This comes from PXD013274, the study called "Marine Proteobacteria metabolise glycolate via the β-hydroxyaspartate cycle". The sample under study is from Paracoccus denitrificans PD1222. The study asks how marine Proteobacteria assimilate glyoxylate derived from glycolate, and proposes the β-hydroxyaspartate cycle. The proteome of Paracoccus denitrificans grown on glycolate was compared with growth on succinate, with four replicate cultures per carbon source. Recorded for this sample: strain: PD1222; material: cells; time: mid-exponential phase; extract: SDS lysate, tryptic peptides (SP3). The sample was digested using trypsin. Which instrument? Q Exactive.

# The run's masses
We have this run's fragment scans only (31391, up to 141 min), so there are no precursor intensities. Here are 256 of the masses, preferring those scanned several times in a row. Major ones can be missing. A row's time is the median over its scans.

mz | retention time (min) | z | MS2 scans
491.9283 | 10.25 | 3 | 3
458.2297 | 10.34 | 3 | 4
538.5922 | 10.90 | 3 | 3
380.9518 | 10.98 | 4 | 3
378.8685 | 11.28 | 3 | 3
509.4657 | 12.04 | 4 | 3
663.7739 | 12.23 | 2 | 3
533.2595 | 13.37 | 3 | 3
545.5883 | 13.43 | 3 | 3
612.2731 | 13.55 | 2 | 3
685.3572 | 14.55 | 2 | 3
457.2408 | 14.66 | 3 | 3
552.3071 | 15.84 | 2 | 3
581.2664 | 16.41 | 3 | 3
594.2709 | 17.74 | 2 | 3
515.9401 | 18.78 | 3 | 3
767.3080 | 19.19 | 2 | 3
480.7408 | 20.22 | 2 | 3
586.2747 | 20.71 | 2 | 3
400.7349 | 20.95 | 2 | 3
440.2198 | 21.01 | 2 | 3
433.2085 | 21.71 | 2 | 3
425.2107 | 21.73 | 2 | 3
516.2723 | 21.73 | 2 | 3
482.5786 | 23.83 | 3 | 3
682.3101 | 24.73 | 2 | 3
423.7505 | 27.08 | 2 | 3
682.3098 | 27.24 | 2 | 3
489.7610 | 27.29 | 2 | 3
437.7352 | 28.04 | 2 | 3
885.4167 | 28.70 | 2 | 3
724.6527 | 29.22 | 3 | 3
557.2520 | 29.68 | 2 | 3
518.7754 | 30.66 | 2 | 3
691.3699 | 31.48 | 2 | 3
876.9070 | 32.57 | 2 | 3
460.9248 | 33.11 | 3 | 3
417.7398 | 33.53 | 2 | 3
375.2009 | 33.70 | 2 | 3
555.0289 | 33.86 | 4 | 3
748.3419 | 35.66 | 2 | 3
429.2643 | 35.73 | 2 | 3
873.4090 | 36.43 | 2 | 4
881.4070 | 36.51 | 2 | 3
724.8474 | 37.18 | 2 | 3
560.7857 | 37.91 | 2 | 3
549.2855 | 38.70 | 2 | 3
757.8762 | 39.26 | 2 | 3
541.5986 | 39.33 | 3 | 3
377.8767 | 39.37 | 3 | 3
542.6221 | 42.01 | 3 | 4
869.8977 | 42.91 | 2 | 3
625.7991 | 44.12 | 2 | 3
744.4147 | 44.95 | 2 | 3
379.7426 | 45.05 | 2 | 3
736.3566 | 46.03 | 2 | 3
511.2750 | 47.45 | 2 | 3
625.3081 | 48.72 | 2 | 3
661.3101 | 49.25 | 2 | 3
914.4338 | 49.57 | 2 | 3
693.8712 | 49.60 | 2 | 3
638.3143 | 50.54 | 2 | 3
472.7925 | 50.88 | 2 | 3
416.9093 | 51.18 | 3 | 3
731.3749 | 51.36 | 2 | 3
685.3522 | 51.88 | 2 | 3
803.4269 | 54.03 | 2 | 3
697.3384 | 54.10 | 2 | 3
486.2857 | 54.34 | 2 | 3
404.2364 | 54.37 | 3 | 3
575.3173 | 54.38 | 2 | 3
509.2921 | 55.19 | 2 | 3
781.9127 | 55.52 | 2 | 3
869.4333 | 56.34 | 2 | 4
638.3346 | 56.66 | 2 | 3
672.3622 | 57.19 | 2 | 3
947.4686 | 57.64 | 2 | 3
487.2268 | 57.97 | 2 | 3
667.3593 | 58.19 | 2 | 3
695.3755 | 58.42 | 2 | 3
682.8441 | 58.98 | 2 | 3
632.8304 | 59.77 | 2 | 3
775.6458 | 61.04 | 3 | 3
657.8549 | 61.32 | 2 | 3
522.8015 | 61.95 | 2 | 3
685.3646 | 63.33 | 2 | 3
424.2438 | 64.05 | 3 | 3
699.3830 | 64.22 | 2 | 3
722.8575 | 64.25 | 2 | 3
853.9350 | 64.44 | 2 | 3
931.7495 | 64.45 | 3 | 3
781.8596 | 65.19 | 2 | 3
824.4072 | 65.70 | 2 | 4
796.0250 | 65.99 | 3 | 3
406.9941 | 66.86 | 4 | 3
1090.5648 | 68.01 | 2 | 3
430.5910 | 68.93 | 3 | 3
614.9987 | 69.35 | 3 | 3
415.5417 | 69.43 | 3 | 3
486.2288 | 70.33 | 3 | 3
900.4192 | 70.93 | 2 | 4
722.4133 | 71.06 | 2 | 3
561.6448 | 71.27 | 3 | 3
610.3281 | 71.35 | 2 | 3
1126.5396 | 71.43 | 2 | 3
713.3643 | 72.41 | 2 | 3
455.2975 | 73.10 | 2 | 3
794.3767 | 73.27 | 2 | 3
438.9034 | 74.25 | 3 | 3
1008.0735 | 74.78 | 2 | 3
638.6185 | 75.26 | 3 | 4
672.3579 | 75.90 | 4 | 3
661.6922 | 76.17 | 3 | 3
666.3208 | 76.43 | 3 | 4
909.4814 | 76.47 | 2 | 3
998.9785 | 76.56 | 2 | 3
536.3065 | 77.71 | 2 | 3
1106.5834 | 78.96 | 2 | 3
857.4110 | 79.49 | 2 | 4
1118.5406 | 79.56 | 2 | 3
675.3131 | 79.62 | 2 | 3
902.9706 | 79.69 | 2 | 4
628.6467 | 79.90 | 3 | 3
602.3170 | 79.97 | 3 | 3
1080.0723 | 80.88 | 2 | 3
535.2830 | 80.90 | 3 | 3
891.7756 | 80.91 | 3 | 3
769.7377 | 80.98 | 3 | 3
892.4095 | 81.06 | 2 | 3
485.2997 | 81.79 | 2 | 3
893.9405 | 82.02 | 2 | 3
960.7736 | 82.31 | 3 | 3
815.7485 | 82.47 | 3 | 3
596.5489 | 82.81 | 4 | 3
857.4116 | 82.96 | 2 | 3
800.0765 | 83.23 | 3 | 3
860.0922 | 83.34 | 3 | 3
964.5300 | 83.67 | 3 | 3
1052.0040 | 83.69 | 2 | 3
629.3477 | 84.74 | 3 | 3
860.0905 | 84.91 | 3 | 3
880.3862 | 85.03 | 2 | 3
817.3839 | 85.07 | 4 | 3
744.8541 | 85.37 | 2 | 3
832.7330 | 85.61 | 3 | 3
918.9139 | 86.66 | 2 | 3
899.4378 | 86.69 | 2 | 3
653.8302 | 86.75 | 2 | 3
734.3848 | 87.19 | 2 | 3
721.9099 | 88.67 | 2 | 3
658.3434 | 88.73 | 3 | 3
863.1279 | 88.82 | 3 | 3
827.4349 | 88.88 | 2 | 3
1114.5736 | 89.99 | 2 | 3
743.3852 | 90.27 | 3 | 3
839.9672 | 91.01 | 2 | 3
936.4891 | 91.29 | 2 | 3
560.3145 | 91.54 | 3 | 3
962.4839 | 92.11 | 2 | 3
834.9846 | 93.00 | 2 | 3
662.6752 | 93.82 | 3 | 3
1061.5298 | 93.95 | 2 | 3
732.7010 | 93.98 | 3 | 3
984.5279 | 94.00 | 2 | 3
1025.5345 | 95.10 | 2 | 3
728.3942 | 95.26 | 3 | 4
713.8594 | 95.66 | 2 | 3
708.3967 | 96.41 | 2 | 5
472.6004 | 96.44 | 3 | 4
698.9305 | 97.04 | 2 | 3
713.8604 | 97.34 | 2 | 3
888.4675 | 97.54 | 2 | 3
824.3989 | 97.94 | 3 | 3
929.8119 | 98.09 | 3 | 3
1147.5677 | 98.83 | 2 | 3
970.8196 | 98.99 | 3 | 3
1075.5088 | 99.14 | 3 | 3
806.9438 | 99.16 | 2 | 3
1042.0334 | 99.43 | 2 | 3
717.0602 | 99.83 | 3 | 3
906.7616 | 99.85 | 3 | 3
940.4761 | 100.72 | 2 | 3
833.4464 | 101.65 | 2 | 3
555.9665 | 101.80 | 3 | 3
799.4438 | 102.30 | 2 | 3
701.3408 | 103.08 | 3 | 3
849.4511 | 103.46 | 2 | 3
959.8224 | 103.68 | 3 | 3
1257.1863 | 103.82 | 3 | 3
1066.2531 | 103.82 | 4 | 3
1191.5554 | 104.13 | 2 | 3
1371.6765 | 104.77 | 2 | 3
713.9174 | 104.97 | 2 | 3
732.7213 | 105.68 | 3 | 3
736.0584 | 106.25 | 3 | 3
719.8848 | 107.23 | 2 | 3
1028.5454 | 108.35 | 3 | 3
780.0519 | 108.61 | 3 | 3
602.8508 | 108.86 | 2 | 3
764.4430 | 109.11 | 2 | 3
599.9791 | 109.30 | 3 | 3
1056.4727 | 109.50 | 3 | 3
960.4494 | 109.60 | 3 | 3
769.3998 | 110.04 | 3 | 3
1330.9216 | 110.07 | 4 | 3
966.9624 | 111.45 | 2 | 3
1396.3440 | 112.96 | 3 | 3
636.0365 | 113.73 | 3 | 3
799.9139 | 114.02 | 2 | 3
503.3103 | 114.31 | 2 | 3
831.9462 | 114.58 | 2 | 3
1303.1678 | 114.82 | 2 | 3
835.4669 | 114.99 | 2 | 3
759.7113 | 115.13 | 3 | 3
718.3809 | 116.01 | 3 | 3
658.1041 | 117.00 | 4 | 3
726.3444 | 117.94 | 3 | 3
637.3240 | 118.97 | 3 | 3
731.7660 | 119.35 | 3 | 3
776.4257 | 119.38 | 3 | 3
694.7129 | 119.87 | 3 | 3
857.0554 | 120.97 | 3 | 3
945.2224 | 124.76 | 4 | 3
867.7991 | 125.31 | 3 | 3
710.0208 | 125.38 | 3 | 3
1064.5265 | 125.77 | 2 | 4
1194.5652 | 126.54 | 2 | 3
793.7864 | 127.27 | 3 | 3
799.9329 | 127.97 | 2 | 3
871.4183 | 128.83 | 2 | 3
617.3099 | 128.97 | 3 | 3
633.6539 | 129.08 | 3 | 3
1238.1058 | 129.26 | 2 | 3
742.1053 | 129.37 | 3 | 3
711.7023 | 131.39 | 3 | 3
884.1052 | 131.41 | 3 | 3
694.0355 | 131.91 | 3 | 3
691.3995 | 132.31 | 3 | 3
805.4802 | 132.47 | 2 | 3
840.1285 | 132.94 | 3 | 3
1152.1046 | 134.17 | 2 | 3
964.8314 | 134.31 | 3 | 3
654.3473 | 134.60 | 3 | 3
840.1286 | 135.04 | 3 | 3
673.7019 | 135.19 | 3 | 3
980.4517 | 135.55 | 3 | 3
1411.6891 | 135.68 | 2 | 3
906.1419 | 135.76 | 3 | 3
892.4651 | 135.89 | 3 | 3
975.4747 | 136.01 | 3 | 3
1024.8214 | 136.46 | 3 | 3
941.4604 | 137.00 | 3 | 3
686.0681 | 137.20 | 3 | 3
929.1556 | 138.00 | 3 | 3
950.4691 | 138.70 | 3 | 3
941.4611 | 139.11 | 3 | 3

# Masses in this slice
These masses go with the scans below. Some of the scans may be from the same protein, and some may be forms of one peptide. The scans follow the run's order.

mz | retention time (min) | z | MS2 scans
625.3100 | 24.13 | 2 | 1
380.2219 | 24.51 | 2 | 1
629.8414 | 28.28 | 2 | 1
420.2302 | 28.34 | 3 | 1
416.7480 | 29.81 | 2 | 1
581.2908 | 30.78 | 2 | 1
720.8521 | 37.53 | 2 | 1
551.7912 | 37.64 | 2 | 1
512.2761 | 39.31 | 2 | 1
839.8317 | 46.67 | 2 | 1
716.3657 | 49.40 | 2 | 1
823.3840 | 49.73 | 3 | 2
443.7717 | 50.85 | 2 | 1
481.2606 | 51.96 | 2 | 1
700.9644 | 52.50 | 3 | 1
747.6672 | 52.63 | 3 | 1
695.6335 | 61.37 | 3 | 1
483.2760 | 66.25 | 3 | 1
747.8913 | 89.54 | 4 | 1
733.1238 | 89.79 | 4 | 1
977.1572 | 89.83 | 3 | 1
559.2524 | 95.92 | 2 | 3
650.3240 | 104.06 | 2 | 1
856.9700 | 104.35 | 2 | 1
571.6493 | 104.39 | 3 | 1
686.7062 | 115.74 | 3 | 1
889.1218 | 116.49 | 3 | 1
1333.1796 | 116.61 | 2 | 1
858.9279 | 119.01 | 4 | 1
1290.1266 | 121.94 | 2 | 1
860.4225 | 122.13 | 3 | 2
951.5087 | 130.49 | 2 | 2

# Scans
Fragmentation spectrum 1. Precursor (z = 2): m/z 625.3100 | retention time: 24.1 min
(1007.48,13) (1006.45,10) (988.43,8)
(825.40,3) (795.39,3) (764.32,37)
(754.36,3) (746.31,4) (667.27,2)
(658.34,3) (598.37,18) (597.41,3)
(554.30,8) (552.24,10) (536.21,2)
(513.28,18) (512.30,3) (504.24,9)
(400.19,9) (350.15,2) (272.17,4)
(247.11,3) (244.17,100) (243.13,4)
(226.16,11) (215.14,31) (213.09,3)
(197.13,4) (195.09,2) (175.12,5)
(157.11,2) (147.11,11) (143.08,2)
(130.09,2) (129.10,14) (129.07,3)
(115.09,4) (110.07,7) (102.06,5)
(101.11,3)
Top hit: EIPDHGELDPK
Match confidence: high
Not ruled out: n/a
Protein: 2-oxoglutarate dehydrogenase E1 component (Pden_0555, A1AZH3)
Fragment annotation:
imm(K) 101.11
a1+ 102.06
imm(H) 110.07
y1-H2O+ 129.10
y1-NH3+ 130.09
y1+ 147.11
int HG 195.09
int PD 213.09
a2+ 215.14
y2-H2O+ 226.16
b2+ 243.13
y2+ 244.17
int PDH 350.15
y9++ 504.24
int PDHGE 536.21
y6+ 658.34
y7+ 795.39
b9-H2O+ 988.43
b9+ 1006.45
y9+ 1007.48

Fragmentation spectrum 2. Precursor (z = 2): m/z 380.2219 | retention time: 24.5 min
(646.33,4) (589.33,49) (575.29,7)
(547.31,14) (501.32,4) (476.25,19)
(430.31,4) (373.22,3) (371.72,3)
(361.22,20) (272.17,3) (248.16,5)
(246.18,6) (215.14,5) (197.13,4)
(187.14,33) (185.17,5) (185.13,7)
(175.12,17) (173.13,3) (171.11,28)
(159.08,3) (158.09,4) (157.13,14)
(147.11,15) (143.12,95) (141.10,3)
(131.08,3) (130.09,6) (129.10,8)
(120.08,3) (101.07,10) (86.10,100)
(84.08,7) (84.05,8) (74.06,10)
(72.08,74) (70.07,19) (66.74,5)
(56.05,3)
Top hit: AVLDSVR
Match confidence: high
Not ruled out: n/a
Protein: 2-oxoglutarate dehydrogenase E1 component (Pden_0555, A1AZH3)
Fragment annotation:
imm(V) 72.08
imm(L/I) 86.10
a2+ 143.12
y1-NH3+ 158.09
b2+ 171.11
y1+ 175.12
y3+ 361.22
y4+ 476.25
y5+ 589.33

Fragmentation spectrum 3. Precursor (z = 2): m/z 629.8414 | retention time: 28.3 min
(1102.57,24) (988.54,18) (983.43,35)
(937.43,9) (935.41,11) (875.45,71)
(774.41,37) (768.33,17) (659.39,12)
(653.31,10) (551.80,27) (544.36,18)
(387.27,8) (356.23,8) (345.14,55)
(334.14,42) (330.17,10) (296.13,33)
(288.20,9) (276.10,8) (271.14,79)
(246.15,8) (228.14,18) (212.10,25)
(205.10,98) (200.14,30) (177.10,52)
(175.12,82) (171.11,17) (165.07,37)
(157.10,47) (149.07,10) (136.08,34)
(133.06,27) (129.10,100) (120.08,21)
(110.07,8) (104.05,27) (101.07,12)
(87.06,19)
Top hit: GVNLTDDQLKR
Match confidence: very high
Not ruled out: n/a
Protein: 2-oxoglutarate dehydrogenase E1 component (Pden_0555, A1AZH3)
Fragment annotation:
imm(N) 87.06
imm(Q) 101.07
a2+ 129.10
b2+ 157.10
y1+ 175.12
int NL-CO 200.14
int NL 228.14
b3+ 271.14
int LTD 330.17
y4+ 544.36
y9++ 551.80
y5+ 659.39
y6+ 774.41
y7+ 875.45
y8+ 988.54

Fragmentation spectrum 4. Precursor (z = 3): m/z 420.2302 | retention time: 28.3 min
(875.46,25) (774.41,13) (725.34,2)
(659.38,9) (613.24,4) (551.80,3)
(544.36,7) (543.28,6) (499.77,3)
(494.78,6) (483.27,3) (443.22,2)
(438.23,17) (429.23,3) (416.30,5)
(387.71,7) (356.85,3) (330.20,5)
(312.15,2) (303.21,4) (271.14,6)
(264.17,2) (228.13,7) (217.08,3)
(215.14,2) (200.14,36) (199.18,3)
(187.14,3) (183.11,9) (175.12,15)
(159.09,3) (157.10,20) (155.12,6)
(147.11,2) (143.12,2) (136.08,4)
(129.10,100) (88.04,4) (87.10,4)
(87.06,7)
The same neutral mass as scan 3, in a different charge state and at about the same time. Recurring here: that scan's b2+, b3+, y1+, y4+, y5+, y6+, y7+ and y9++.
Top hit: GVNLTDDQLKR
Match confidence: very high
Not ruled out: n/a
Protein: 2-oxoglutarate dehydrogenase E1 component (Pden_0555, A1AZH3)
Fragment annotation:
imm(N) 87.06
imm(D) 88.04
a2+ 129.10
b2+ 157.10
y1+ 175.12
int LT-CO 187.14
y3-NH3++ 200.14
int LT 215.14
int TD 217.08
int NL 228.13
y4-NH3++ 264.17
b3+ 271.14
y2+ 303.21
y5++ 330.20
y6++ 387.71
y3+ 416.30
y7-H2O++ 429.23
y7++ 438.23
y8++ 494.78
y9-NH3++ 543.28
y4+ 544.36
y9++ 551.80
y5+ 659.38
y6+ 774.41
y7+ 875.46

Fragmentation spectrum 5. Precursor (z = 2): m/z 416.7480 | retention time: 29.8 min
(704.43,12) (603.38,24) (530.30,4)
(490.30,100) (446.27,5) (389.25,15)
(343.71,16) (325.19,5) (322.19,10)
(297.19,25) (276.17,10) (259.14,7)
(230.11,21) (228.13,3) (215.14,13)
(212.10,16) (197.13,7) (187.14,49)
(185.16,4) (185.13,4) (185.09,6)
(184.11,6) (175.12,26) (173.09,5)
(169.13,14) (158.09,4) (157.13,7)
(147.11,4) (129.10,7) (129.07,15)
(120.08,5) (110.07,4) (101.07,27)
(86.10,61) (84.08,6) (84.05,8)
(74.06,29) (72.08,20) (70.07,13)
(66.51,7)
Top hit: GATITLTR
Match confidence: very high
Not ruled out: n/a
Protein: YjbH domain-containing protein (Pden_4134, A1B9K4)
Fragment annotation:
imm(T) 74.06
imm(L/I) 86.10
a2+ 101.07
b2+ 129.07
y1-NH3+ 158.09
int AT 173.09
y1+ 175.12
int TI-CO 187.14
int TI-H2O 197.13
b3-H2O+ 212.10
int TI 215.14
b3+ 230.11
y2-NH3+ 259.14
y2+ 276.17
b4-H2O+ 325.19
y6-H2O++ 343.71
y3+ 389.25
y4+ 490.30
y5+ 603.38
y6+ 704.43

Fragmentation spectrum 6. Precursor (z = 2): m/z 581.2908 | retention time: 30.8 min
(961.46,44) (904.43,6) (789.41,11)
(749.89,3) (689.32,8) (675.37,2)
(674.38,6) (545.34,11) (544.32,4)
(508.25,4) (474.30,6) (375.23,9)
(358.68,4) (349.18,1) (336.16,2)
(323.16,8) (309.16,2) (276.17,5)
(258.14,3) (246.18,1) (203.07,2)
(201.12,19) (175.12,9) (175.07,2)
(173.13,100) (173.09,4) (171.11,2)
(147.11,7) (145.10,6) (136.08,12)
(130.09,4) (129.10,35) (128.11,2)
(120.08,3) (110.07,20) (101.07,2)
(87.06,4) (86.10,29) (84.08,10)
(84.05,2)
Top hit: SLGDDEAVVTR
Match confidence: very high
Not ruled out: n/a
Protein: 2-oxoglutarate dehydrogenase E1 component (Pden_0555, A1AZH3)
Fragment annotation:
imm(E-H2O) 84.05
imm(L/I) 86.10
int LG 171.11
a2+ 173.13
y1+ 175.12
b2+ 201.12
b3+ 258.14
y2+ 276.17
y3+ 375.23
y4+ 474.30
y5+ 545.34
y6+ 674.38
y7+ 789.41
y8+ 904.43
y9+ 961.46

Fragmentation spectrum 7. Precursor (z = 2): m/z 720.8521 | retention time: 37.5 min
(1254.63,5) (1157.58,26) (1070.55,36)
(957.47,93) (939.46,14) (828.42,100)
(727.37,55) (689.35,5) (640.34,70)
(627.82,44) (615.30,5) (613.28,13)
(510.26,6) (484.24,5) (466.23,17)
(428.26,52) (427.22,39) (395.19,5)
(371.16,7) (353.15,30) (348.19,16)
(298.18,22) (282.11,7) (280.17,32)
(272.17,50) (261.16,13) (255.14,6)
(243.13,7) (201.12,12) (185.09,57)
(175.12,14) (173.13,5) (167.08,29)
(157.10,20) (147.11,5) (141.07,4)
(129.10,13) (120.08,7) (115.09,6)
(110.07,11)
Top hit: ADPSLETSPDGVPR
Match confidence: very high
Not ruled out: n/a
Protein: YjbH domain-containing protein (Pden_4134, A1B9K4)
Fragment annotation:
int GV-CO 129.10
int GV 157.10
int PS-H2O 167.08
int SL-CO 173.13
y1+ 175.12
int PS 185.09
int SL 201.12
int LE 243.13
y2-NH3+ 255.14
y2+ 272.17
int PSL-H2O 280.17
int PSL 298.18
b4-H2O+ 353.15
b4+ 371.16
int PSLE 427.22
y4+ 428.26
b5-H2O+ 466.23
b5+ 484.24
b6+ 613.28
int PSLETS 615.30
y12++ 627.82
y6+ 640.34
y7+ 727.37
y8+ 828.42
y9-H2O+ 939.46
y9+ 957.47
y10+ 1070.55
y11+ 1157.58
y12+ 1254.63

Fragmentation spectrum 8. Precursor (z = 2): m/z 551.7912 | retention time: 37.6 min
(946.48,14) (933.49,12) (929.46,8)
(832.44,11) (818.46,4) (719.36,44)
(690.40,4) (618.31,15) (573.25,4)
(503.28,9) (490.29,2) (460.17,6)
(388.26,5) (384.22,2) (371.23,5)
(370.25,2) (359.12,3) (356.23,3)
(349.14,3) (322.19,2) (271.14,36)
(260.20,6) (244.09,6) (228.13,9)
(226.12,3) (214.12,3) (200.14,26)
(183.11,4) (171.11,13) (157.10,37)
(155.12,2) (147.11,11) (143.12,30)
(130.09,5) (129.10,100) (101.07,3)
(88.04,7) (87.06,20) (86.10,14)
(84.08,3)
Against scan 3, this peptide measures about 156.10 Da lighter. Recurring here: scan 3's b2+ and b3+. Moved by the same mass: scan 3's y4+ to 388.26 (y3+ here), y5+ to 503.28 (y4+ here), y6+ to 618.31 (y5+ here), y7+ to 719.36 (y6+ here), y8+ to 832.44 (y7+ here).
Top hit: GVNLTDDQLK
Match confidence: very high
Not ruled out: n/a
Protein: 2-oxoglutarate dehydrogenase E1 component (Pden_0555, A1AZH3)
Fragment annotation:
imm(K-NH3) 84.08
imm(L/I) 86.10
imm(N) 87.06
imm(D) 88.04
imm(Q) 101.07
a2+ 129.10
y1-NH3+ 130.09
y1+ 147.11
b2+ 157.10
int NL-CO 200.14
int VN 214.12
int NL 228.13
int DQ 244.09
y2+ 260.20
b3+ 271.14
a4+ 356.23
int DDQ 359.12
y3-H2O+ 370.25
y3-NH3+ 371.23
b4+ 384.22
y3+ 388.26
int TDDQ 460.17
y4+ 503.28
y5+ 618.31
y6+ 719.36
y7+ 832.44
y8-NH3+ 929.46
y8+ 946.48
Likely interfering peptide: AVDGASLTIEK, 2+, precursor 552.30. Ions: b2+ 171.11, y4+ 490.29, y6+ 690.40, y8+ 818.46, y9+ 933.49

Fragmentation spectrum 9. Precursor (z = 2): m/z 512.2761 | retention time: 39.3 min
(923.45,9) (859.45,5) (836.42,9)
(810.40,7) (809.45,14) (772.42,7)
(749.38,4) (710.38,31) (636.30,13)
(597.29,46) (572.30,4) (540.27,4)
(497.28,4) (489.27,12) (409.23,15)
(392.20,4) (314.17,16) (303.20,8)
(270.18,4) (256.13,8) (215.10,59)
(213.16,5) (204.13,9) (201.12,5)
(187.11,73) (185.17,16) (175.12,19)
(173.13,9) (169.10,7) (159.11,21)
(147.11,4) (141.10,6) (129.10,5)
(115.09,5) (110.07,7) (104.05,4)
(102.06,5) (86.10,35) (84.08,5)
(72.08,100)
Top hit: DVVIGMPHR
Match confidence: very high
Not ruled out: n/a
Protein: 2-oxoglutarate dehydrogenase E1 component (Pden_0555, A1AZH3)
Fragment annotation:
imm(V) 72.08
imm(L/I) 86.10
imm(M) 104.05
imm(H) 110.07
y1+ 175.12
int VI-CO 185.17
a2+ 187.11
int VI 213.16
b2+ 215.10
int VIG 270.18
b3+ 314.17
y3-NH3+ 392.20
y3+ 409.23
y4+ 540.27
y5+ 597.29
y6+ 710.38
y7+ 809.45
Likely interfering peptide: VSSLM(ox)GEVGK, 2+, precursor 511.76. Ions: y1+ 147.11, y2+ 204.13, y3+ 303.20, y5+ 489.27, y6+ 636.30, y7+ 749.38, y8+ 836.42, y9+ 923.45

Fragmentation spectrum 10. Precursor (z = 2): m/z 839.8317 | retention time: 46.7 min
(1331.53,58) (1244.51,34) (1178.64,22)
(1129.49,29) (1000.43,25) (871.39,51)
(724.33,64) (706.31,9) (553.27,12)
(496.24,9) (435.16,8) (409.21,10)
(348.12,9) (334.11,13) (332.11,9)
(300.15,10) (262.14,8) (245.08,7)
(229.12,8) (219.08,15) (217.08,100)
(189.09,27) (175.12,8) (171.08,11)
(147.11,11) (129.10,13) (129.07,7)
Top hit: TDMSDEEFGNGSFDK
Match confidence: very high
Not ruled out: n/a
Protein: YjbH domain-containing protein (Pden_4134, A1B9K4)
Fragment annotation:
y1-H2O+ 129.10
y1+ 147.11
a2+ 189.09
b2+ 217.08
int MS 219.08
int DE 245.08
y2+ 262.14
int SDE 332.11
int DMS 334.11
b3+ 348.12
y3+ 409.21
b4+ 435.16
y4+ 496.24
y5+ 553.27
y7-H2O+ 706.31
y7+ 724.33
y8+ 871.39
y9+ 1000.43
y10+ 1129.49
y11+ 1244.51
y12+ 1331.53

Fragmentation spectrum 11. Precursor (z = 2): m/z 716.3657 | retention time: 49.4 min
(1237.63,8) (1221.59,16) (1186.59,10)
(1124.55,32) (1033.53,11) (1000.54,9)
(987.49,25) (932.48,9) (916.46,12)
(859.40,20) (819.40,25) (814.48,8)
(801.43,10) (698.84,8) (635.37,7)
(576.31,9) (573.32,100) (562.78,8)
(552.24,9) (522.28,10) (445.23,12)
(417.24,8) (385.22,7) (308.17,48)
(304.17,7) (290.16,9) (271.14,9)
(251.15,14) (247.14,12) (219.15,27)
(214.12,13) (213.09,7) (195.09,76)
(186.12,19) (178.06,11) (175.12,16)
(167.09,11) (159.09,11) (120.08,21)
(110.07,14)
Top hit: GHLHADLDPLGMR
Match confidence: high
Not ruled out: n/a
Protein: 2-oxoglutarate dehydrogenase E1 component (Pden_0555, A1AZH3)
Fragment annotation:
imm(H) 110.07
a2+ 167.09
y1+ 175.12
b2+ 195.09
int DP 213.09
int HL 251.15
b3-H2O+ 290.16
b3+ 308.17
a4+ 417.24
b4+ 445.23
y10++ 562.78
y5+ 573.32
y7+ 801.43
b8+ 859.40
y8+ 916.46
y9+ 987.49
y10+ 1124.55
y11+ 1237.63

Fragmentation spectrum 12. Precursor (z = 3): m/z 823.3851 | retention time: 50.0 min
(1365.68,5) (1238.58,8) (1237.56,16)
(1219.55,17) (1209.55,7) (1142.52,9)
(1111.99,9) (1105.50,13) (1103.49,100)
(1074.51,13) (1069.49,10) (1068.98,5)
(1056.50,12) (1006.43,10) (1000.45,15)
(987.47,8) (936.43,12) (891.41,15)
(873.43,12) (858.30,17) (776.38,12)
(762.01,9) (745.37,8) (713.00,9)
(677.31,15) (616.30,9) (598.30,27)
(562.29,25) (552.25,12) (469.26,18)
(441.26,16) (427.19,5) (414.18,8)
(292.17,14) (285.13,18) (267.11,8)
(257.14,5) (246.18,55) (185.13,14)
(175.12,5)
Top hit: AIFHEFQGGSYKPDDVDGSGDVK
Match confidence: very high
Not ruled out: n/a
Protein: 2-oxoglutarate dehydrogenase E1 component (Pden_0555, A1AZH3)
Fragment annotation:
b2+ 185.13
y2+ 246.18
int FH-CO 257.14
int HE 267.11
int FH 285.13
int YK 292.17
int FHE 414.18
int PDDV 427.19
a4+ 441.26
b4+ 469.26
y11++ 552.25
y6+ 562.29
b5+ 598.30
y12++ 616.30
y7+ 677.31
b6+ 745.37
y21+++ 762.01
y8+ 776.38
b7+ 873.43
y9+ 891.41
b9+ 987.47
y19++ 1000.45
y10+ 1006.43
b10-H2O+ 1056.50
y20++ 1068.98
b10+ 1074.51
y11+ 1103.49
b21++ 1111.99
y21++ 1142.52
b11-H2O+ 1219.55
b11+ 1237.56
b12+ 1365.68

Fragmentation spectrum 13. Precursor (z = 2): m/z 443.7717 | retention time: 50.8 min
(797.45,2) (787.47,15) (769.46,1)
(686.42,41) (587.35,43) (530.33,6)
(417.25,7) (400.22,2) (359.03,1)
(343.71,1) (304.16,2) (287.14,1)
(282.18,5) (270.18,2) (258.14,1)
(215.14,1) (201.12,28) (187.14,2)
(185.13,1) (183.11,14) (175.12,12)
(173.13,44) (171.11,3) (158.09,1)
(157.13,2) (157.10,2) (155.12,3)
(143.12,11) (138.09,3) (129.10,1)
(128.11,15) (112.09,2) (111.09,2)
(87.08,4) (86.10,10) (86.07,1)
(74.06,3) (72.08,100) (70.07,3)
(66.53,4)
Top hit: VTVGLLER
Match confidence: very high
Not ruled out: n/a
Protein: YjbH domain-containing protein (Pden_4134, A1B9K4)
Fragment annotation:
imm(V) 72.08
imm(T) 74.06
imm(L/I) 86.10
imm(R-NH3) 112.09
int VG-CO 129.10
int GL-CO 143.12
int VG 157.10
y1-NH3+ 158.09
int GL 171.11
a2+ 173.13
y1+ 175.12
b2-H2O+ 183.11
b2+ 201.12
int TVG 258.14
int VGL 270.18
b3-H2O+ 282.18
y2-NH3+ 287.14
y2+ 304.16
y6++ 343.71
y3-NH3+ 400.22
y3+ 417.25
y4+ 530.33
y5+ 587.35
y6+ 686.42
y7-H2O+ 769.46
y7+ 787.47

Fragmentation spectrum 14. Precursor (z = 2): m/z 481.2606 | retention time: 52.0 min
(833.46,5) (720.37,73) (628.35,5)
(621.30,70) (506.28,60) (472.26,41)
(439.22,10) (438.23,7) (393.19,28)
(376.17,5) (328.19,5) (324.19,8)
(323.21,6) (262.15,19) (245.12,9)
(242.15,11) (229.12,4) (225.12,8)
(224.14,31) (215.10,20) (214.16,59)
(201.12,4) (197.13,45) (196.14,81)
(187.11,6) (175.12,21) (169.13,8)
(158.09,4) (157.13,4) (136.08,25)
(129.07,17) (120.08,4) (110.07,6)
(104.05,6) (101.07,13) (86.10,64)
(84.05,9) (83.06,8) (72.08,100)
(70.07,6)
Top hit: QIVDLMSR
Match confidence: very high
Not ruled out: n/a
Protein: 2-oxoglutarate dehydrogenase E1 component (Pden_0555, A1AZH3)
Fragment annotation:
imm(V) 72.08
imm(Q-NH3) 84.05
imm(L/I) 86.10
a1+ 101.07
imm(M) 104.05
y1-NH3+ 158.09
y1+ 175.12
int VD-CO 187.11
int DL-CO 201.12
a2+ 214.16
int VD 215.10
b2-H2O+ 224.14
b2-NH3+ 225.12
int DL 229.12
b2+ 242.15
y2-NH3+ 245.12
y2+ 262.15
b3-H2O+ 323.21
b3-NH3+ 324.19
int IVD 328.19
y3-NH3+ 376.17
y3+ 393.19
b4-H2O+ 438.23
b4-NH3+ 439.22
precursor-H2O++ 472.26
y4+ 506.28
y5+ 621.30
y6+ 720.37
y7+ 833.46

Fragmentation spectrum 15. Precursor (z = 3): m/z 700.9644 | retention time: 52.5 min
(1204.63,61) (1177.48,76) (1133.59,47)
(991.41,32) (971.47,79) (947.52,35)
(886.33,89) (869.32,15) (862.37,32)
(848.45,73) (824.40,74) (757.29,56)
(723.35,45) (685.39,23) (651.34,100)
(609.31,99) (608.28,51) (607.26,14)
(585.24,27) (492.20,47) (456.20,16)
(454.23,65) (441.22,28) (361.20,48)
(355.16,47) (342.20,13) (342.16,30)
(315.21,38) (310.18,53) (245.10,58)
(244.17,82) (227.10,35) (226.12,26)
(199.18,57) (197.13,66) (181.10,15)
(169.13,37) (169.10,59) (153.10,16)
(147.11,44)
Top hit: FGHNEGDEPM(ox)FTNPAMYK
Match confidence: very high
Not ruled out: n/a
Protein: 2-oxoglutarate dehydrogenase E1 component (Pden_0555, A1AZH3)
Fragment annotation:
y1+ 147.11
y2+ 310.18
b3+ 342.16
y3+ 441.22
b4+ 456.20
b9++ 492.20
b5+ 585.24
int PM(ox)FTN 607.26
y10++ 608.28
y5+ 609.31
y6+ 723.35
b7+ 757.29
y7+ 824.40
b8-NH3+ 869.32
b8+ 886.33
y8+ 971.47
Likely interfering peptide: VPAGEVYAAVEAPK, 2+, precursor 700.88. Ions: b2+ 197.13, y2+ 244.17, y3+ 315.21, b5+ 454.23, y7+ 685.39, y8+ 848.45, y9+ 947.52, y11+ 1133.59, y12+ 1204.63

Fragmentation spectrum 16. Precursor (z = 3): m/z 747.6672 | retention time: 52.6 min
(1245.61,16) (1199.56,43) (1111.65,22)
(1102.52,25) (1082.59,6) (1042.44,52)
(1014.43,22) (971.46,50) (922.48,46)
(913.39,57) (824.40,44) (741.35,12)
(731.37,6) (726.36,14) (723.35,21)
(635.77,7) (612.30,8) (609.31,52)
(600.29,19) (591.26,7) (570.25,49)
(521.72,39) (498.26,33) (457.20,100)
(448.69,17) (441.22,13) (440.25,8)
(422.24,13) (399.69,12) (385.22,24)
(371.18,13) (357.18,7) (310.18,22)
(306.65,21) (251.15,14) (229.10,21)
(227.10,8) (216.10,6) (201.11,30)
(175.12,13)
Compared with scan 15, the neutral mass is about 140.11 Da heavier. The peaks in common include that scan's y2+, y3+, y5+, y6+, y7+ and y8+.
Top hit: RFGHNEGDEPMFTNPAMYK
Match confidence: very high
Not ruled out: n/a
Protein: 2-oxoglutarate dehydrogenase E1 component (Pden_0555, A1AZH3)
Fragment annotation:
int PM-CO 201.11
int TN 216.10
int EP 227.10
int PM 229.10
b5++ 306.65
y2+ 310.18
b6++ 371.18
b7++ 399.69
y3+ 441.22
b8-NH3++ 448.69
b8++ 457.20
b4+ 498.26
b9++ 521.72
b10++ 570.25
int PMFTN 591.26
y10++ 600.29
y5+ 609.31
b5+ 612.30
b11++ 635.77
y6+ 723.35
b6+ 741.35
y7+ 824.40
b8+ 913.39
y8+ 971.46
b9+ 1042.44
y10+ 1199.56

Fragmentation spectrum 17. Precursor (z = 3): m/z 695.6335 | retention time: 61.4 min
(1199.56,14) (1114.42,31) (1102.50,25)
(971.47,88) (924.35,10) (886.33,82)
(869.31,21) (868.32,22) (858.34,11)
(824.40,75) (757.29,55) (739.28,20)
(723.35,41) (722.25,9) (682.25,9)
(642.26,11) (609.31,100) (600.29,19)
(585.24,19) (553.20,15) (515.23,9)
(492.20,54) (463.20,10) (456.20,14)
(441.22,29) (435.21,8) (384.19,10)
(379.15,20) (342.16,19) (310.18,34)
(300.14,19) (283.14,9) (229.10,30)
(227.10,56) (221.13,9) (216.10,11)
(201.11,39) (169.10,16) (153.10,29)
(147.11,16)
Compared with scan 15, the neutral mass is about 15.99 Da lighter. The peaks in common include scan 15's b9++, y1+, y2+, y3+, y5+, y6+, y7+ and y8+. Moved by the same mass, divided by the ion's charge: that scan's y10++ to 600.29.
Top hit: FGHNEGDEPMFTNPAMYK
Match confidence: very high
Not ruled out: n/a
Protein: 2-oxoglutarate dehydrogenase E1 component (Pden_0555, A1AZH3)
Fragment annotation:
y1+ 147.11
int PA 169.10
int PM-CO 201.11
int TN 216.10
int EP 227.10
int PM 229.10
int NPA 283.14
int PAM 300.14
y2+ 310.18
b3+ 342.16
b7++ 379.15
int TNPA 384.19
y3+ 441.22
b4+ 456.20
int PAMY 463.20
b9++ 492.20
b5+ 585.24
y10++ 600.29
y5+ 609.31
b6+ 642.26
y6+ 723.35
b7-H2O+ 739.28
b7+ 757.29
y7+ 824.40
a8+ 858.34
b8-H2O+ 868.32
b8-NH3+ 869.31
b8+ 886.33
y8+ 971.47
y9+ 1102.50
b10+ 1114.42
y10+ 1199.56

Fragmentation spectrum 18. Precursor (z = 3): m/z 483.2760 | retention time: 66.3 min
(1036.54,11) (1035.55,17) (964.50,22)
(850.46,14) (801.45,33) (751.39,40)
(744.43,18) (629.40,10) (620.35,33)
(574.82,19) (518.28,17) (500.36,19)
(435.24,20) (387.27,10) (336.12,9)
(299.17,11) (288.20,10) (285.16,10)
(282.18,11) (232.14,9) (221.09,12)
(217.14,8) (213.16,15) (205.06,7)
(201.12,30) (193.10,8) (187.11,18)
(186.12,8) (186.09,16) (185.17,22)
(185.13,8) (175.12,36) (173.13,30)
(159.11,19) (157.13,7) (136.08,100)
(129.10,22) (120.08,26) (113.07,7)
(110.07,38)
Top hit: LSVLANVMGKPYR
Match confidence: very high
Not ruled out: n/a
Protein: 2-oxoglutarate dehydrogenase E1 component (Pden_0555, A1AZH3)
Fragment annotation:
imm(Y) 136.08
int LA-CO 157.13
int SV-CO 159.11
a2+ 173.13
y1+ 175.12
int LA 185.13
int VL-CO 185.17
int AN 186.09
int GK 186.12
int SV 187.11
b2+ 201.12
int VL 213.16
b3-H2O+ 282.18
int ANV 285.16
int LAN 299.17
y3+ 435.24
y9++ 518.28
y10++ 574.82
y5+ 620.35
y6+ 751.39
y7+ 850.46
y8+ 964.50
y9+ 1035.55

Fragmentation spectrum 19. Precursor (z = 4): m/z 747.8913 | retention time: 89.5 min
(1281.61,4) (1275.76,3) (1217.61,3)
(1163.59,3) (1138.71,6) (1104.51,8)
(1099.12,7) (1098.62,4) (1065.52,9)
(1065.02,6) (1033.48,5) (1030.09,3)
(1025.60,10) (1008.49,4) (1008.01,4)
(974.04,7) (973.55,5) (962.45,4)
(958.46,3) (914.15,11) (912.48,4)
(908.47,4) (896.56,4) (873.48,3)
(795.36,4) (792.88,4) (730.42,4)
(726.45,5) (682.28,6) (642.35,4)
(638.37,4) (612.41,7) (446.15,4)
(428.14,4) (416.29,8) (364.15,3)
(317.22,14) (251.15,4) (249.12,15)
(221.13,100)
Top hit: TFDDNTVHLSLTANPSHLEAVNPVVLGK
Match confidence: very high
Not ruled out: n/a
Protein: 2-oxoglutarate dehydrogenase E1 component (Pden_0555, A1AZH3)
Fragment annotation:
a2+ 221.13
b2+ 249.12
int HL 251.15
y3+ 317.22
b3+ 364.15
y4+ 416.29
int DDNT 446.15
y6+ 612.41
y12++ 638.37
y7+ 726.45
y14++ 730.42
y17++ 873.48
y9+ 896.56
y26+++ 914.15
y19++ 973.55
y19++ iso1 974.04
y10+ 1025.60
y20++ 1030.09
y21++ 1098.62
y21++ iso1 1099.12
y12+ 1275.76

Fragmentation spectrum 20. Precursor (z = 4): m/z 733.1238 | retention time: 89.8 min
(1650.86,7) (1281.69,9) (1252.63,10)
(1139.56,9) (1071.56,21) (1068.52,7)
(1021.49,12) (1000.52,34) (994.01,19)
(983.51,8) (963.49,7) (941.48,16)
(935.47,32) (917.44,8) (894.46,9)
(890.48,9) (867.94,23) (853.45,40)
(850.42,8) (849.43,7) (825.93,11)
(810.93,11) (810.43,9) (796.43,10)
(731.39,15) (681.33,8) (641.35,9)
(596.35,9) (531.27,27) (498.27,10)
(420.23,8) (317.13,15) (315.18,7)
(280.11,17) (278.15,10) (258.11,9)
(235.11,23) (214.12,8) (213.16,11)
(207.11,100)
Top hit: AYGGVSGEMLWKPANSPLAFGAEVNHVK
Match confidence: high
Not ruled out: n/a
Protein: YjbH domain-containing protein (Pden_4134, A1B9K4)
Fragment annotation:
a2+ 207.11
int VN 214.12
b2+ 235.11
int GAE 258.11
int WK 315.18
y5+ 596.35
y12++ 641.35
y7+ 796.43
y16++ 825.93
y8+ 853.45
y9+ 1000.52
y10+ 1071.56
y12+ 1281.69
y16+ 1650.86
Likely interfering peptide: LVGALNEHLLASSYSLPQMR, 3+, precursor 733.73. Ions: b2+ 213.16, y4+ 531.27, y6+ 731.39, y9+ 1068.52, y10+ 1139.56, y11+ 1252.63

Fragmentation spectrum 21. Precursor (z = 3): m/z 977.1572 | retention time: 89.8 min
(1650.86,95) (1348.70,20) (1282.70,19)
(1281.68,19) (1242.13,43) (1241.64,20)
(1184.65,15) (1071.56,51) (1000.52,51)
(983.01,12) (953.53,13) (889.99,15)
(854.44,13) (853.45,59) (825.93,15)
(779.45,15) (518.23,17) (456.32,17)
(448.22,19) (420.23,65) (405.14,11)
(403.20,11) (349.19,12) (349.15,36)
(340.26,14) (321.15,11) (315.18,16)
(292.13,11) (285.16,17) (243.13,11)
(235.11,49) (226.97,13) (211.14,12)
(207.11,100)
Same neutral mass as scan 20, at another charge and at about the same time. The peaks in common include scan 20's b2+, y8+, y9+, y10+, y12+, y16+ and y16++.
Top hit: AYGGVSGEMLWKPANSPLAFGAEVNHVK
Match confidence: high
Not ruled out: n/a
Protein: YjbH domain-containing protein (Pden_4134, A1B9K4)
Fragment annotation:
a2+ 207.11
int PL 211.14
b2+ 235.11
b3+ 292.13
int WK 315.18
a4+ 321.15
b4+ 349.15
int SGEM 405.14
a5+ 420.23
b5+ 448.22
y16++ 825.93
y8+ 853.45
y17++ 889.99
y18++ 983.01
y9+ 1000.52
y10+ 1071.56
y11+ 1184.65
y23++ 1241.64
y12+ 1281.68
y16+ 1650.86

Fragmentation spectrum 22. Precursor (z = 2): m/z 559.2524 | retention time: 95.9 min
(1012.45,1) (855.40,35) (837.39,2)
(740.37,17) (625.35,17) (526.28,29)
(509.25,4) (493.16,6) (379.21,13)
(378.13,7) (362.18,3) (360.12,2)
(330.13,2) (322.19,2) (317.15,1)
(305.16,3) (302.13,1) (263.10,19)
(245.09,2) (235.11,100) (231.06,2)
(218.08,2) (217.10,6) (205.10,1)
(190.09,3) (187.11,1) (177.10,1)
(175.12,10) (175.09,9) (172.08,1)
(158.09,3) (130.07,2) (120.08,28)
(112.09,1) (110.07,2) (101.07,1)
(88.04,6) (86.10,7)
Top hit: DFDDVFGFR
Match confidence: very high
Not ruled out: n/a
Protein: YjbH domain-containing protein (Pden_4134, A1B9K4)
Fragment annotation:
a1+ 88.04
imm(R-NH3) 112.09
imm(F) 120.08
y1-NH3+ 158.09
y1+ 175.12
int FG-CO 177.10
int FG 205.10
int DD 231.06
a2+ 235.11
b2-H2O+ 245.09
b2+ 263.10
y2-NH3+ 305.16
y2+ 322.19
int DDV 330.13
b3-H2O+ 360.12
y3-NH3+ 362.18
b3+ 378.13
y3+ 379.21
b4+ 493.16
y4-NH3+ 509.25
y4+ 526.28
y5+ 625.35
y6+ 740.37
y7-H2O+ 837.39
y7+ 855.40

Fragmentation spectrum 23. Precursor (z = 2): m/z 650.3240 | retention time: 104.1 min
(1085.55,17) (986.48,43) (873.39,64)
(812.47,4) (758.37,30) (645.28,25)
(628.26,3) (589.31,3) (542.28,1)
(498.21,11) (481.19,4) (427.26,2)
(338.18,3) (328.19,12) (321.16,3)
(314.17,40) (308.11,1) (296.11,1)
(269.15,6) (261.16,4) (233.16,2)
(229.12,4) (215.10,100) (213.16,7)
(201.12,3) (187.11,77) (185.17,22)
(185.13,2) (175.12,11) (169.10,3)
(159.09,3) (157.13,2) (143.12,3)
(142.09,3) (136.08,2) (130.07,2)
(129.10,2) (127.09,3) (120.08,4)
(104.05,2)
Top hit: DVVIDIFC(cam)YR
Match confidence: very high
Not ruled out: n/a
Protein: 2-oxoglutarate dehydrogenase E1 component (Pden_0555, A1AZH3)
Fragment annotation:
imm(F) 120.08
imm(Y) 136.08
y1+ 175.12
int VI-CO 185.17
a2+ 187.11
int ID-CO 201.12
int VI 213.16
b2+ 215.10
int ID 229.12
int IF-CO 233.16
int IF 261.16
int FC(cam) 308.11
b3+ 314.17
y2-NH3+ 321.16
int VID 328.19
y2+ 338.18
b4+ 427.26
y3-NH3+ 481.19
y3+ 498.21
b5+ 542.28
y4-NH3+ 628.26
y4+ 645.28
y5+ 758.37
y6+ 873.39
y7+ 986.48
y8+ 1085.55

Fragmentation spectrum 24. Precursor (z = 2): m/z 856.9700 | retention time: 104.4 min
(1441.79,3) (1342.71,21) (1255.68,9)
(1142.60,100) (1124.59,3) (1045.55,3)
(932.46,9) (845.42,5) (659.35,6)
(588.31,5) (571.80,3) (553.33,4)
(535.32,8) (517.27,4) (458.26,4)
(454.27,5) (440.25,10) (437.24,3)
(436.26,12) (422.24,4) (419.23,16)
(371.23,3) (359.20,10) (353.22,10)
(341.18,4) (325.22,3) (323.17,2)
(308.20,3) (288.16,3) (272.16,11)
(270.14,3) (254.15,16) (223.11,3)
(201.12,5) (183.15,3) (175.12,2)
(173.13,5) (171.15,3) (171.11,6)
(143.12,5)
Top hit: GITVSLPISWAAGTPSR
Match confidence: very high
Not ruled out: n/a
Protein: YjbH domain-containing protein (Pden_4134, A1B9K4)
Fragment annotation:
a2+ 143.12
b2+ 171.11
int TV-CO 173.13
y1+ 175.12
int TV 201.12
b3-H2O+ 254.15
int TVS-H2O 270.14
b3+ 272.16
int TVS 288.16
b4-H2O+ 353.22
y3+ 359.20
b4+ 371.23
b5-H2O+ 440.25
b5+ 458.26
y5+ 517.27
b6-H2O+ 553.33
y11++ 571.80
y6+ 588.31
y7+ 659.35
y8+ 845.42
y9+ 932.46
y10+ 1045.55
y11-H2O+ 1124.59
y11+ 1142.60
y12+ 1255.68
y13+ 1342.71
y14+ 1441.79

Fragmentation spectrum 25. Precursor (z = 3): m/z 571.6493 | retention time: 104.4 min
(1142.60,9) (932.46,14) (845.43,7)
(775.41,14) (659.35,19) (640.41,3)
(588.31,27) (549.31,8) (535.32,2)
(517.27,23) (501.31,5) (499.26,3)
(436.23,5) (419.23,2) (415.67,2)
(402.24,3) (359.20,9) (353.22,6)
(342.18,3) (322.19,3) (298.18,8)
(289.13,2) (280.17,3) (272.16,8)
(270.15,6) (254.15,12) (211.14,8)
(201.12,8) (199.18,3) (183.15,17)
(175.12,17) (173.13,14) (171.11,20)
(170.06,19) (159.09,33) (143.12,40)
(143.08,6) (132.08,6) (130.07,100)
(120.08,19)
The same neutral mass as scan 24, at another charge and at about the same time. The peaks in common include that scan's y1+, y3+, y5+, y6+, y7+, y8+, y9+ and y11+.
Top hit: GITVSLPISWAAGTPSR
Match confidence: very high
Not ruled out: n/a
Protein: YjbH domain-containing protein (Pden_4134, A1B9K4)
Fragment annotation:
int AA 143.08
a2+ 143.12
imm(W) 159.09
b2+ 171.11
int TV-CO 173.13
y1+ 175.12
int LP-CO 183.15
int TV 201.12
int LP 211.14
b3-H2O+ 254.15
b3+ 272.16
int SLP-H2O 280.17
int SLP 298.18
y3-NH3+ 342.18
b4-H2O+ 353.22
y3+ 359.20
y5-H2O+ 499.26
y5+ 517.27
y6+ 588.31
y7+ 659.35
y8+ 845.43
y9+ 932.46
y11+ 1142.60

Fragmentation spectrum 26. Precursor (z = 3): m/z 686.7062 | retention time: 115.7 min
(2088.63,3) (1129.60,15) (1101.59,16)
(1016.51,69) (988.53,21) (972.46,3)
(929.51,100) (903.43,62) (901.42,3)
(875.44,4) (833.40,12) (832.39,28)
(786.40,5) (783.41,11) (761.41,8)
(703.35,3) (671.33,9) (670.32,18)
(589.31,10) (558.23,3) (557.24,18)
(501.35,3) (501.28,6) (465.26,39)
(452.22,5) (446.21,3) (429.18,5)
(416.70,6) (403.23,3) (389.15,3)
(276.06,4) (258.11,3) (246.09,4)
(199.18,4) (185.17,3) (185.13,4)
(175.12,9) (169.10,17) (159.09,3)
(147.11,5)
Top hit: RFGLDGGEALIPAMEQIIK
Match confidence: very high
Not ruled out: n/a
Protein: 2-oxoglutarate dehydrogenase E1 component (Pden_0555, A1AZH3)
Fragment annotation:
y1+ 147.11
int PA 169.10
int AL 185.13
int EQ 258.11
int MEQ 389.15
b8++ 416.70
int PAME 429.18
b9++ 452.22
y8++ 465.26
y4+ 501.35
int PAMEQ 557.24
b5+ 589.31
b7+ 703.35
a9+ 875.44
b9+ 903.43
y8+ 929.51
a10+ 988.53
b10+ 1016.51
b11+ 1129.60

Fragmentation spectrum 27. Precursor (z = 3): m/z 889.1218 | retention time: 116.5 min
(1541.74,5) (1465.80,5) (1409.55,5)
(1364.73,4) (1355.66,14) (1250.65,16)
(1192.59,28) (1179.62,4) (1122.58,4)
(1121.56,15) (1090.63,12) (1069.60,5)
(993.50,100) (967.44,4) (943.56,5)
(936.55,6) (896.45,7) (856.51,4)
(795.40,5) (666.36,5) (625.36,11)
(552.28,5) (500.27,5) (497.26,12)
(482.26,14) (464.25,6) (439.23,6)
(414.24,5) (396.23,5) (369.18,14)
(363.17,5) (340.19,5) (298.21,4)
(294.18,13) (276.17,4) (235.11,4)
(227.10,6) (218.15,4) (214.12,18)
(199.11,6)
Top hit: TSPTIPELTLAWYAQPTEQVYTR
Match confidence: very high
Not ruled out: n/a
Protein: YjbH domain-containing protein (Pden_4134, A1B9K4)
Fragment annotation:
int PT 199.11
int PE 227.10
int YA 235.11
y2+ 276.17
int IPE 340.19
int YAQ 363.17
b4-H2O+ 369.18
y3+ 439.23
b5-H2O+ 482.26
y8++ 497.26
b5+ 500.27
y9-H2O++ 552.28
int PELTLA 625.36
y5+ 666.36
y6+ 795.40
y7+ 896.45
y8+ 993.50
y9+ 1121.56
y10+ 1192.59
y11+ 1355.66
y12+ 1541.74

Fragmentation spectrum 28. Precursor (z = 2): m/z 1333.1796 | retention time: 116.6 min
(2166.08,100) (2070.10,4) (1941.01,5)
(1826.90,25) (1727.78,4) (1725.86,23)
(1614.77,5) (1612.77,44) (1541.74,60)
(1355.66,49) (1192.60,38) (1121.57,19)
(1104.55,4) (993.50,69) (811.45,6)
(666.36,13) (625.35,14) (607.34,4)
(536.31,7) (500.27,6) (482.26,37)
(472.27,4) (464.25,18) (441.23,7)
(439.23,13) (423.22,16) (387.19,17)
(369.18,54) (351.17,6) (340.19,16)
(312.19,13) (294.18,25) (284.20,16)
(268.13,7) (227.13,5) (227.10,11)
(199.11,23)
Same neutral mass as scan 27, in a different charge state and at about the same time. Shared peaks include that scan's b5+, y3+, y5+, y8+, y9+, y10+, y11+ and y12+.
Top hit: TSPTIPELTLAWYAQPTEQVYTR
Match confidence: very high
Not ruled out: n/a
Protein: YjbH domain-containing protein (Pden_4134, A1B9K4)
Fragment annotation:
int PT 199.11
int PE 227.10
b3-H2O+ 268.13
int PTI-H2O 294.18
int PTI 312.19
int IPE 340.19
b4-H2O+ 369.18
b4+ 387.19
y3+ 439.23
int TIPE 441.23
b5-H2O+ 482.26
b5+ 500.27
int PELTLA 625.35
y5+ 666.36
y8+ 993.50
y9+ 1121.57
y10+ 1192.60
y11+ 1355.66
y12+ 1541.74
y13+ 1612.77
y14+ 1725.86
y15+ 1826.90
y18+ 2166.08

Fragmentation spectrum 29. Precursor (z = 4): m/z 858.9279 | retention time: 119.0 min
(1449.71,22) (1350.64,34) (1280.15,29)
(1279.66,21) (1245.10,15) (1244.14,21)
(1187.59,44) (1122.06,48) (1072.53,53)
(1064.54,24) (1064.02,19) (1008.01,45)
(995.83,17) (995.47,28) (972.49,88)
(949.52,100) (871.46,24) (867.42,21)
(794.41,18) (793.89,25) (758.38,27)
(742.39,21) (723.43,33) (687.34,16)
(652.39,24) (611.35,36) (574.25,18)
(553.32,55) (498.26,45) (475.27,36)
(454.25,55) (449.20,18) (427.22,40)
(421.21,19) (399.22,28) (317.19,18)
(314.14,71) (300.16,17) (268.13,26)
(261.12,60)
Top hit: TSPYPTDIALMVEAPIFHVNGDDPEAVVHAAR
Match confidence: very high
Not ruled out: n/a
Protein: 2-oxoglutarate dehydrogenase E1 component (Pden_0555, A1AZH3)
Fragment annotation:
int PY 261.12
b3-H2O+ 268.13
int DIA 300.16
int PTD 314.14
y3+ 317.19
int EAVV 399.22
a4+ 421.21
int PTDI 427.22
b4+ 449.20
y4+ 454.25
y9++ 475.27
int PTDIA 498.26
y5+ 553.32
int PYPTD 574.25
y6+ 652.39
int PYPTDI 687.34
y7+ 723.43
y15++ 793.89
y16++ 867.42
y9+ 949.52
y18++ 972.49
y19++ 1008.01
y20-NH3++ 1064.02
y10+ 1064.54
y20++ 1072.53
y21++ 1122.06
y22++ 1187.59
y23++ 1244.14
y13+ 1350.64
y14+ 1449.71

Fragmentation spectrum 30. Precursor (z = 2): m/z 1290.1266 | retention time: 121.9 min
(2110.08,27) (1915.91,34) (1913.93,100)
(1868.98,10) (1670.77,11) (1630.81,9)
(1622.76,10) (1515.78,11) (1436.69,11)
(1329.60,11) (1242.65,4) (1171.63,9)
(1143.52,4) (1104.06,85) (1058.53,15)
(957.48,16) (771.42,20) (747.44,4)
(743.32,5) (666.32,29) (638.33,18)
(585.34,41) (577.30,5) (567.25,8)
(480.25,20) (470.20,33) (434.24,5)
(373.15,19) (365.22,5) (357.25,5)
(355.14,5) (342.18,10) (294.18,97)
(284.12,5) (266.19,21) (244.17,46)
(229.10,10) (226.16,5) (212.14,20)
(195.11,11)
Top hit: ADWPPVPADDTTAALTGEWPMLPK
Match confidence: very high
Not ruled out: n/a
Protein: 2-oxoglutarate dehydrogenase E1 component (Pden_0555, A1AZH3)
Fragment annotation:
int PP 195.11
y2-H2O+ 226.16
int PM 229.10
y2+ 244.17
int PAD 284.12
int PPV 294.18
int PML 342.18
b3-H2O+ 355.14
y3+ 357.25
int PVPA 365.22
b3+ 373.15
b4+ 470.20
b5+ 567.25
int PPVPAD 577.30
y5+ 585.34
a6+ 638.33
b6+ 666.32
y6+ 771.42
y8+ 957.48
y9+ 1058.53
y21++ 1104.06
y10+ 1171.63
y11+ 1242.65
y14+ 1515.78
b16+ 1622.76
y15+ 1630.81
y18+ 1913.93
y20+ 2110.08

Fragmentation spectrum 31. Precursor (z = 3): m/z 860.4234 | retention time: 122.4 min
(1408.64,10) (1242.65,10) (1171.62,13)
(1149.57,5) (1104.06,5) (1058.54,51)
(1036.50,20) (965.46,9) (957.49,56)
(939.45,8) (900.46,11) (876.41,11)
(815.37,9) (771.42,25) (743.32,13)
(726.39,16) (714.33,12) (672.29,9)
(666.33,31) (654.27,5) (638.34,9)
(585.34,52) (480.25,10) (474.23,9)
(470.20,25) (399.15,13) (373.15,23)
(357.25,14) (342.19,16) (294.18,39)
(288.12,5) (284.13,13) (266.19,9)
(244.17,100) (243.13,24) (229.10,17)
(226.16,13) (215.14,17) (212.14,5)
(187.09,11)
Same neutral mass as scan 30, at another charge and at about the same time. Shared peaks include that scan's y3+, y5+, y6+, y8+, y9+, y10+, y11+ and y21++.
Top hit: ADWPPVPADDTTAALTGEWPMLPK
Match confidence: very high
Not ruled out: n/a
Protein: 2-oxoglutarate dehydrogenase E1 component (Pden_0555, A1AZH3)
Fragment annotation:
int LT 215.14
y2-H2O+ 226.16
int PM 229.10
y2+ 244.17
int PAD 284.13
int TGE 288.12
int PPV 294.18
int PML 342.19
y3+ 357.25
b3+ 373.15
int PADD 399.15
b4+ 470.20
y5+ 585.34
b6+ 666.33
y6+ 771.42
y7+ 900.46
y8+ 957.49
y9+ 1058.54
y21++ 1104.06
y10+ 1171.62
y11+ 1242.65
b14+ 1408.64

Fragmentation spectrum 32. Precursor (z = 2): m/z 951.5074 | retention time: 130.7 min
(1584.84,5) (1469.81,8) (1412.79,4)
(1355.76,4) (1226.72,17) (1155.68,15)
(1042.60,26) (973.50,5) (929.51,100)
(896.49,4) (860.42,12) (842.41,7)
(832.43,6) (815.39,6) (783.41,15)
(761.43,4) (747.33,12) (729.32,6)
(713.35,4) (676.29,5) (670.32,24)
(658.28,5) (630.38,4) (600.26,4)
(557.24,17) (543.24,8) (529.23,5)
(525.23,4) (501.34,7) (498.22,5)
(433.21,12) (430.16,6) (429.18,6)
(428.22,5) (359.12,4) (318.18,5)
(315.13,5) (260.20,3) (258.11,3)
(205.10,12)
Compared with scan 26, the neutral mass is about 156.10 Da lighter. Shared peaks include that scan's y4+ and y8+. Shifted by that mass: scan 26's b5+ to 433.21 (b4+ here), b9+ to 747.33 (b8+ here), b10+ to 860.42 (b9+ here), b11+ to 973.50 (b10+ here).
Top hit: FGLDGGEALIPAMEQIIK
Match confidence: very high
Not ruled out: n/a
Protein: 2-oxoglutarate dehydrogenase E1 component (Pden_0555, A1AZH3)
Fragment annotation:
b2+ 205.10
int EQ 258.11
y2+ 260.20
int GGEA 315.13
b3+ 318.18
int DGGE 359.12
int PAME 429.18
b4+ 433.21
y4+ 501.34
int PAMEQ 557.24
y5+ 630.38
b7-H2O+ 658.28
int PAMEQI 670.32
b7+ 676.29
b8-H2O+ 729.32
b8+ 747.33
y6+ 761.43
b9-H2O+ 842.41
b9+ 860.42
y8+ 929.51
b10+ 973.50
y9+ 1042.60
y10+ 1155.68
y11+ 1226.72
y12+ 1355.76
y13+ 1412.79
y14+ 1469.81
y15+ 1584.84

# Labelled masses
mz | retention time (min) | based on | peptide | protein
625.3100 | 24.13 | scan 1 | EIPDHGELDPK | 2-oxoglutarate dehydrogenase E1 component (A1AZH3)
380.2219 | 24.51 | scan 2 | AVLDSVR | 2-oxoglutarate dehydrogenase E1 component (A1AZH3)
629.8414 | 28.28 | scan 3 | GVNLTDDQLKR | 2-oxoglutarate dehydrogenase E1 component (A1AZH3)
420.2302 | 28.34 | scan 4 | GVNLTDDQLKR | 2-oxoglutarate dehydrogenase E1 component (A1AZH3)
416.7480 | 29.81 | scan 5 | GATITLTR | YjbH domain-containing protein (A1B9K4)
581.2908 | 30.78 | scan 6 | SLGDDEAVVTR | 2-oxoglutarate dehydrogenase E1 component (A1AZH3)
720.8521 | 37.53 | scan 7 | ADPSLETSPDGVPR | YjbH domain-containing protein (A1B9K4)
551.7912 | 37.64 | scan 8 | GVNLTDDQLK | 2-oxoglutarate dehydrogenase E1 component (A1AZH3)
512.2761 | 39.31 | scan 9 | DVVIGMPHR | 2-oxoglutarate dehydrogenase E1 component (A1AZH3)
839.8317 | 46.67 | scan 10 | TDMSDEEFGNGSFDK | YjbH domain-containing protein (A1B9K4)
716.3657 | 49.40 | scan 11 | GHLHADLDPLGMR | 2-oxoglutarate dehydrogenase E1 component (A1AZH3)
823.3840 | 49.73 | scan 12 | AIFHEFQGGSYKPDDVDGSGDVK | 2-oxoglutarate dehydrogenase E1 component (A1AZH3)
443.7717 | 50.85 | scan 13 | VTVGLLER | YjbH domain-containing protein (A1B9K4)
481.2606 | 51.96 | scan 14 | QIVDLMSR | 2-oxoglutarate dehydrogenase E1 component (A1AZH3)
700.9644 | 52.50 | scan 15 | FGHNEGDEPM(ox)FTNPAMYK | 2-oxoglutarate dehydrogenase E1 component (A1AZH3)
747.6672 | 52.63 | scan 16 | RFGHNEGDEPMFTNPAMYK | 2-oxoglutarate dehydrogenase E1 component (A1AZH3)
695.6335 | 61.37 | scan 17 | FGHNEGDEPMFTNPAMYK | 2-oxoglutarate dehydrogenase E1 component (A1AZH3)
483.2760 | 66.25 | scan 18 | LSVLANVMGKPYR | 2-oxoglutarate dehydrogenase E1 component (A1AZH3)
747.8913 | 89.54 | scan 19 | TFDDNTVHLSLTANPSHLEAVNPVVLGK | 2-oxoglutarate dehydrogenase E1 component (A1AZH3)
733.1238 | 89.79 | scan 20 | AYGGVSGEMLWKPANSPLAFGAEVNHVK | YjbH domain-containing protein (A1B9K4)
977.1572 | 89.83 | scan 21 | AYGGVSGEMLWKPANSPLAFGAEVNHVK | YjbH domain-containing protein (A1B9K4)
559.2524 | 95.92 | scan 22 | DFDDVFGFR | YjbH domain-containing protein (A1B9K4)
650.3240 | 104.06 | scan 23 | DVVIDIFC(cam)YR | 2-oxoglutarate dehydrogenase E1 component (A1AZH3)
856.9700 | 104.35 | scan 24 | GITVSLPISWAAGTPSR | YjbH domain-containing protein (A1B9K4)
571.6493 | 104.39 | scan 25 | GITVSLPISWAAGTPSR | YjbH domain-containing protein (A1B9K4)
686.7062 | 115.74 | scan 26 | RFGLDGGEALIPAMEQIIK | 2-oxoglutarate dehydrogenase E1 component (A1AZH3)
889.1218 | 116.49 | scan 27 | TSPTIPELTLAWYAQPTEQVYTR | YjbH domain-containing protein (A1B9K4)
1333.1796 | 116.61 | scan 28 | TSPTIPELTLAWYAQPTEQVYTR | YjbH domain-containing protein (A1B9K4)
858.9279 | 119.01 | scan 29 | TSPYPTDIALMVEAPIFHVNGDDPEAVVHAAR | 2-oxoglutarate dehydrogenase E1 component (A1AZH3)
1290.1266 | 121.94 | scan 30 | ADWPPVPADDTTAALTGEWPMLPK | 2-oxoglutarate dehydrogenase E1 component (A1AZH3)
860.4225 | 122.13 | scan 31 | ADWPPVPADDTTAALTGEWPMLPK | 2-oxoglutarate dehydrogenase E1 component (A1AZH3)
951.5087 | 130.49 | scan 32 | FGLDGGEALIPAMEQIIK | 2-oxoglutarate dehydrogenase E1 component (A1AZH3)

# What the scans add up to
- Scans 1, 2, 3, 4, 6, 8, 9, 11, 12, 14, 15, 16, 17, 18, 19, 23, 26, 29, 30, 31 and 32: 18 peptides of 2-oxoglutarate dehydrogenase E1 component (Pden_0555, A1AZH3). These scans cover residues 48-58, 68-91, 109-126, 138-161, 189-196, 262-280, 289-297, 300-335, 345-372, 443-474 and 486-514 of its 988 residues.
- Scans 5, 7, 10, 13, 20, 21, 22, 24, 25, 27 and 28: 8 peptides of YjbH domain-containing protein (Pden_4134, A1B9K4). These scans cover residues 505-518, 530-588, 591-599, 633-640 and 655-686 of its 731 residues.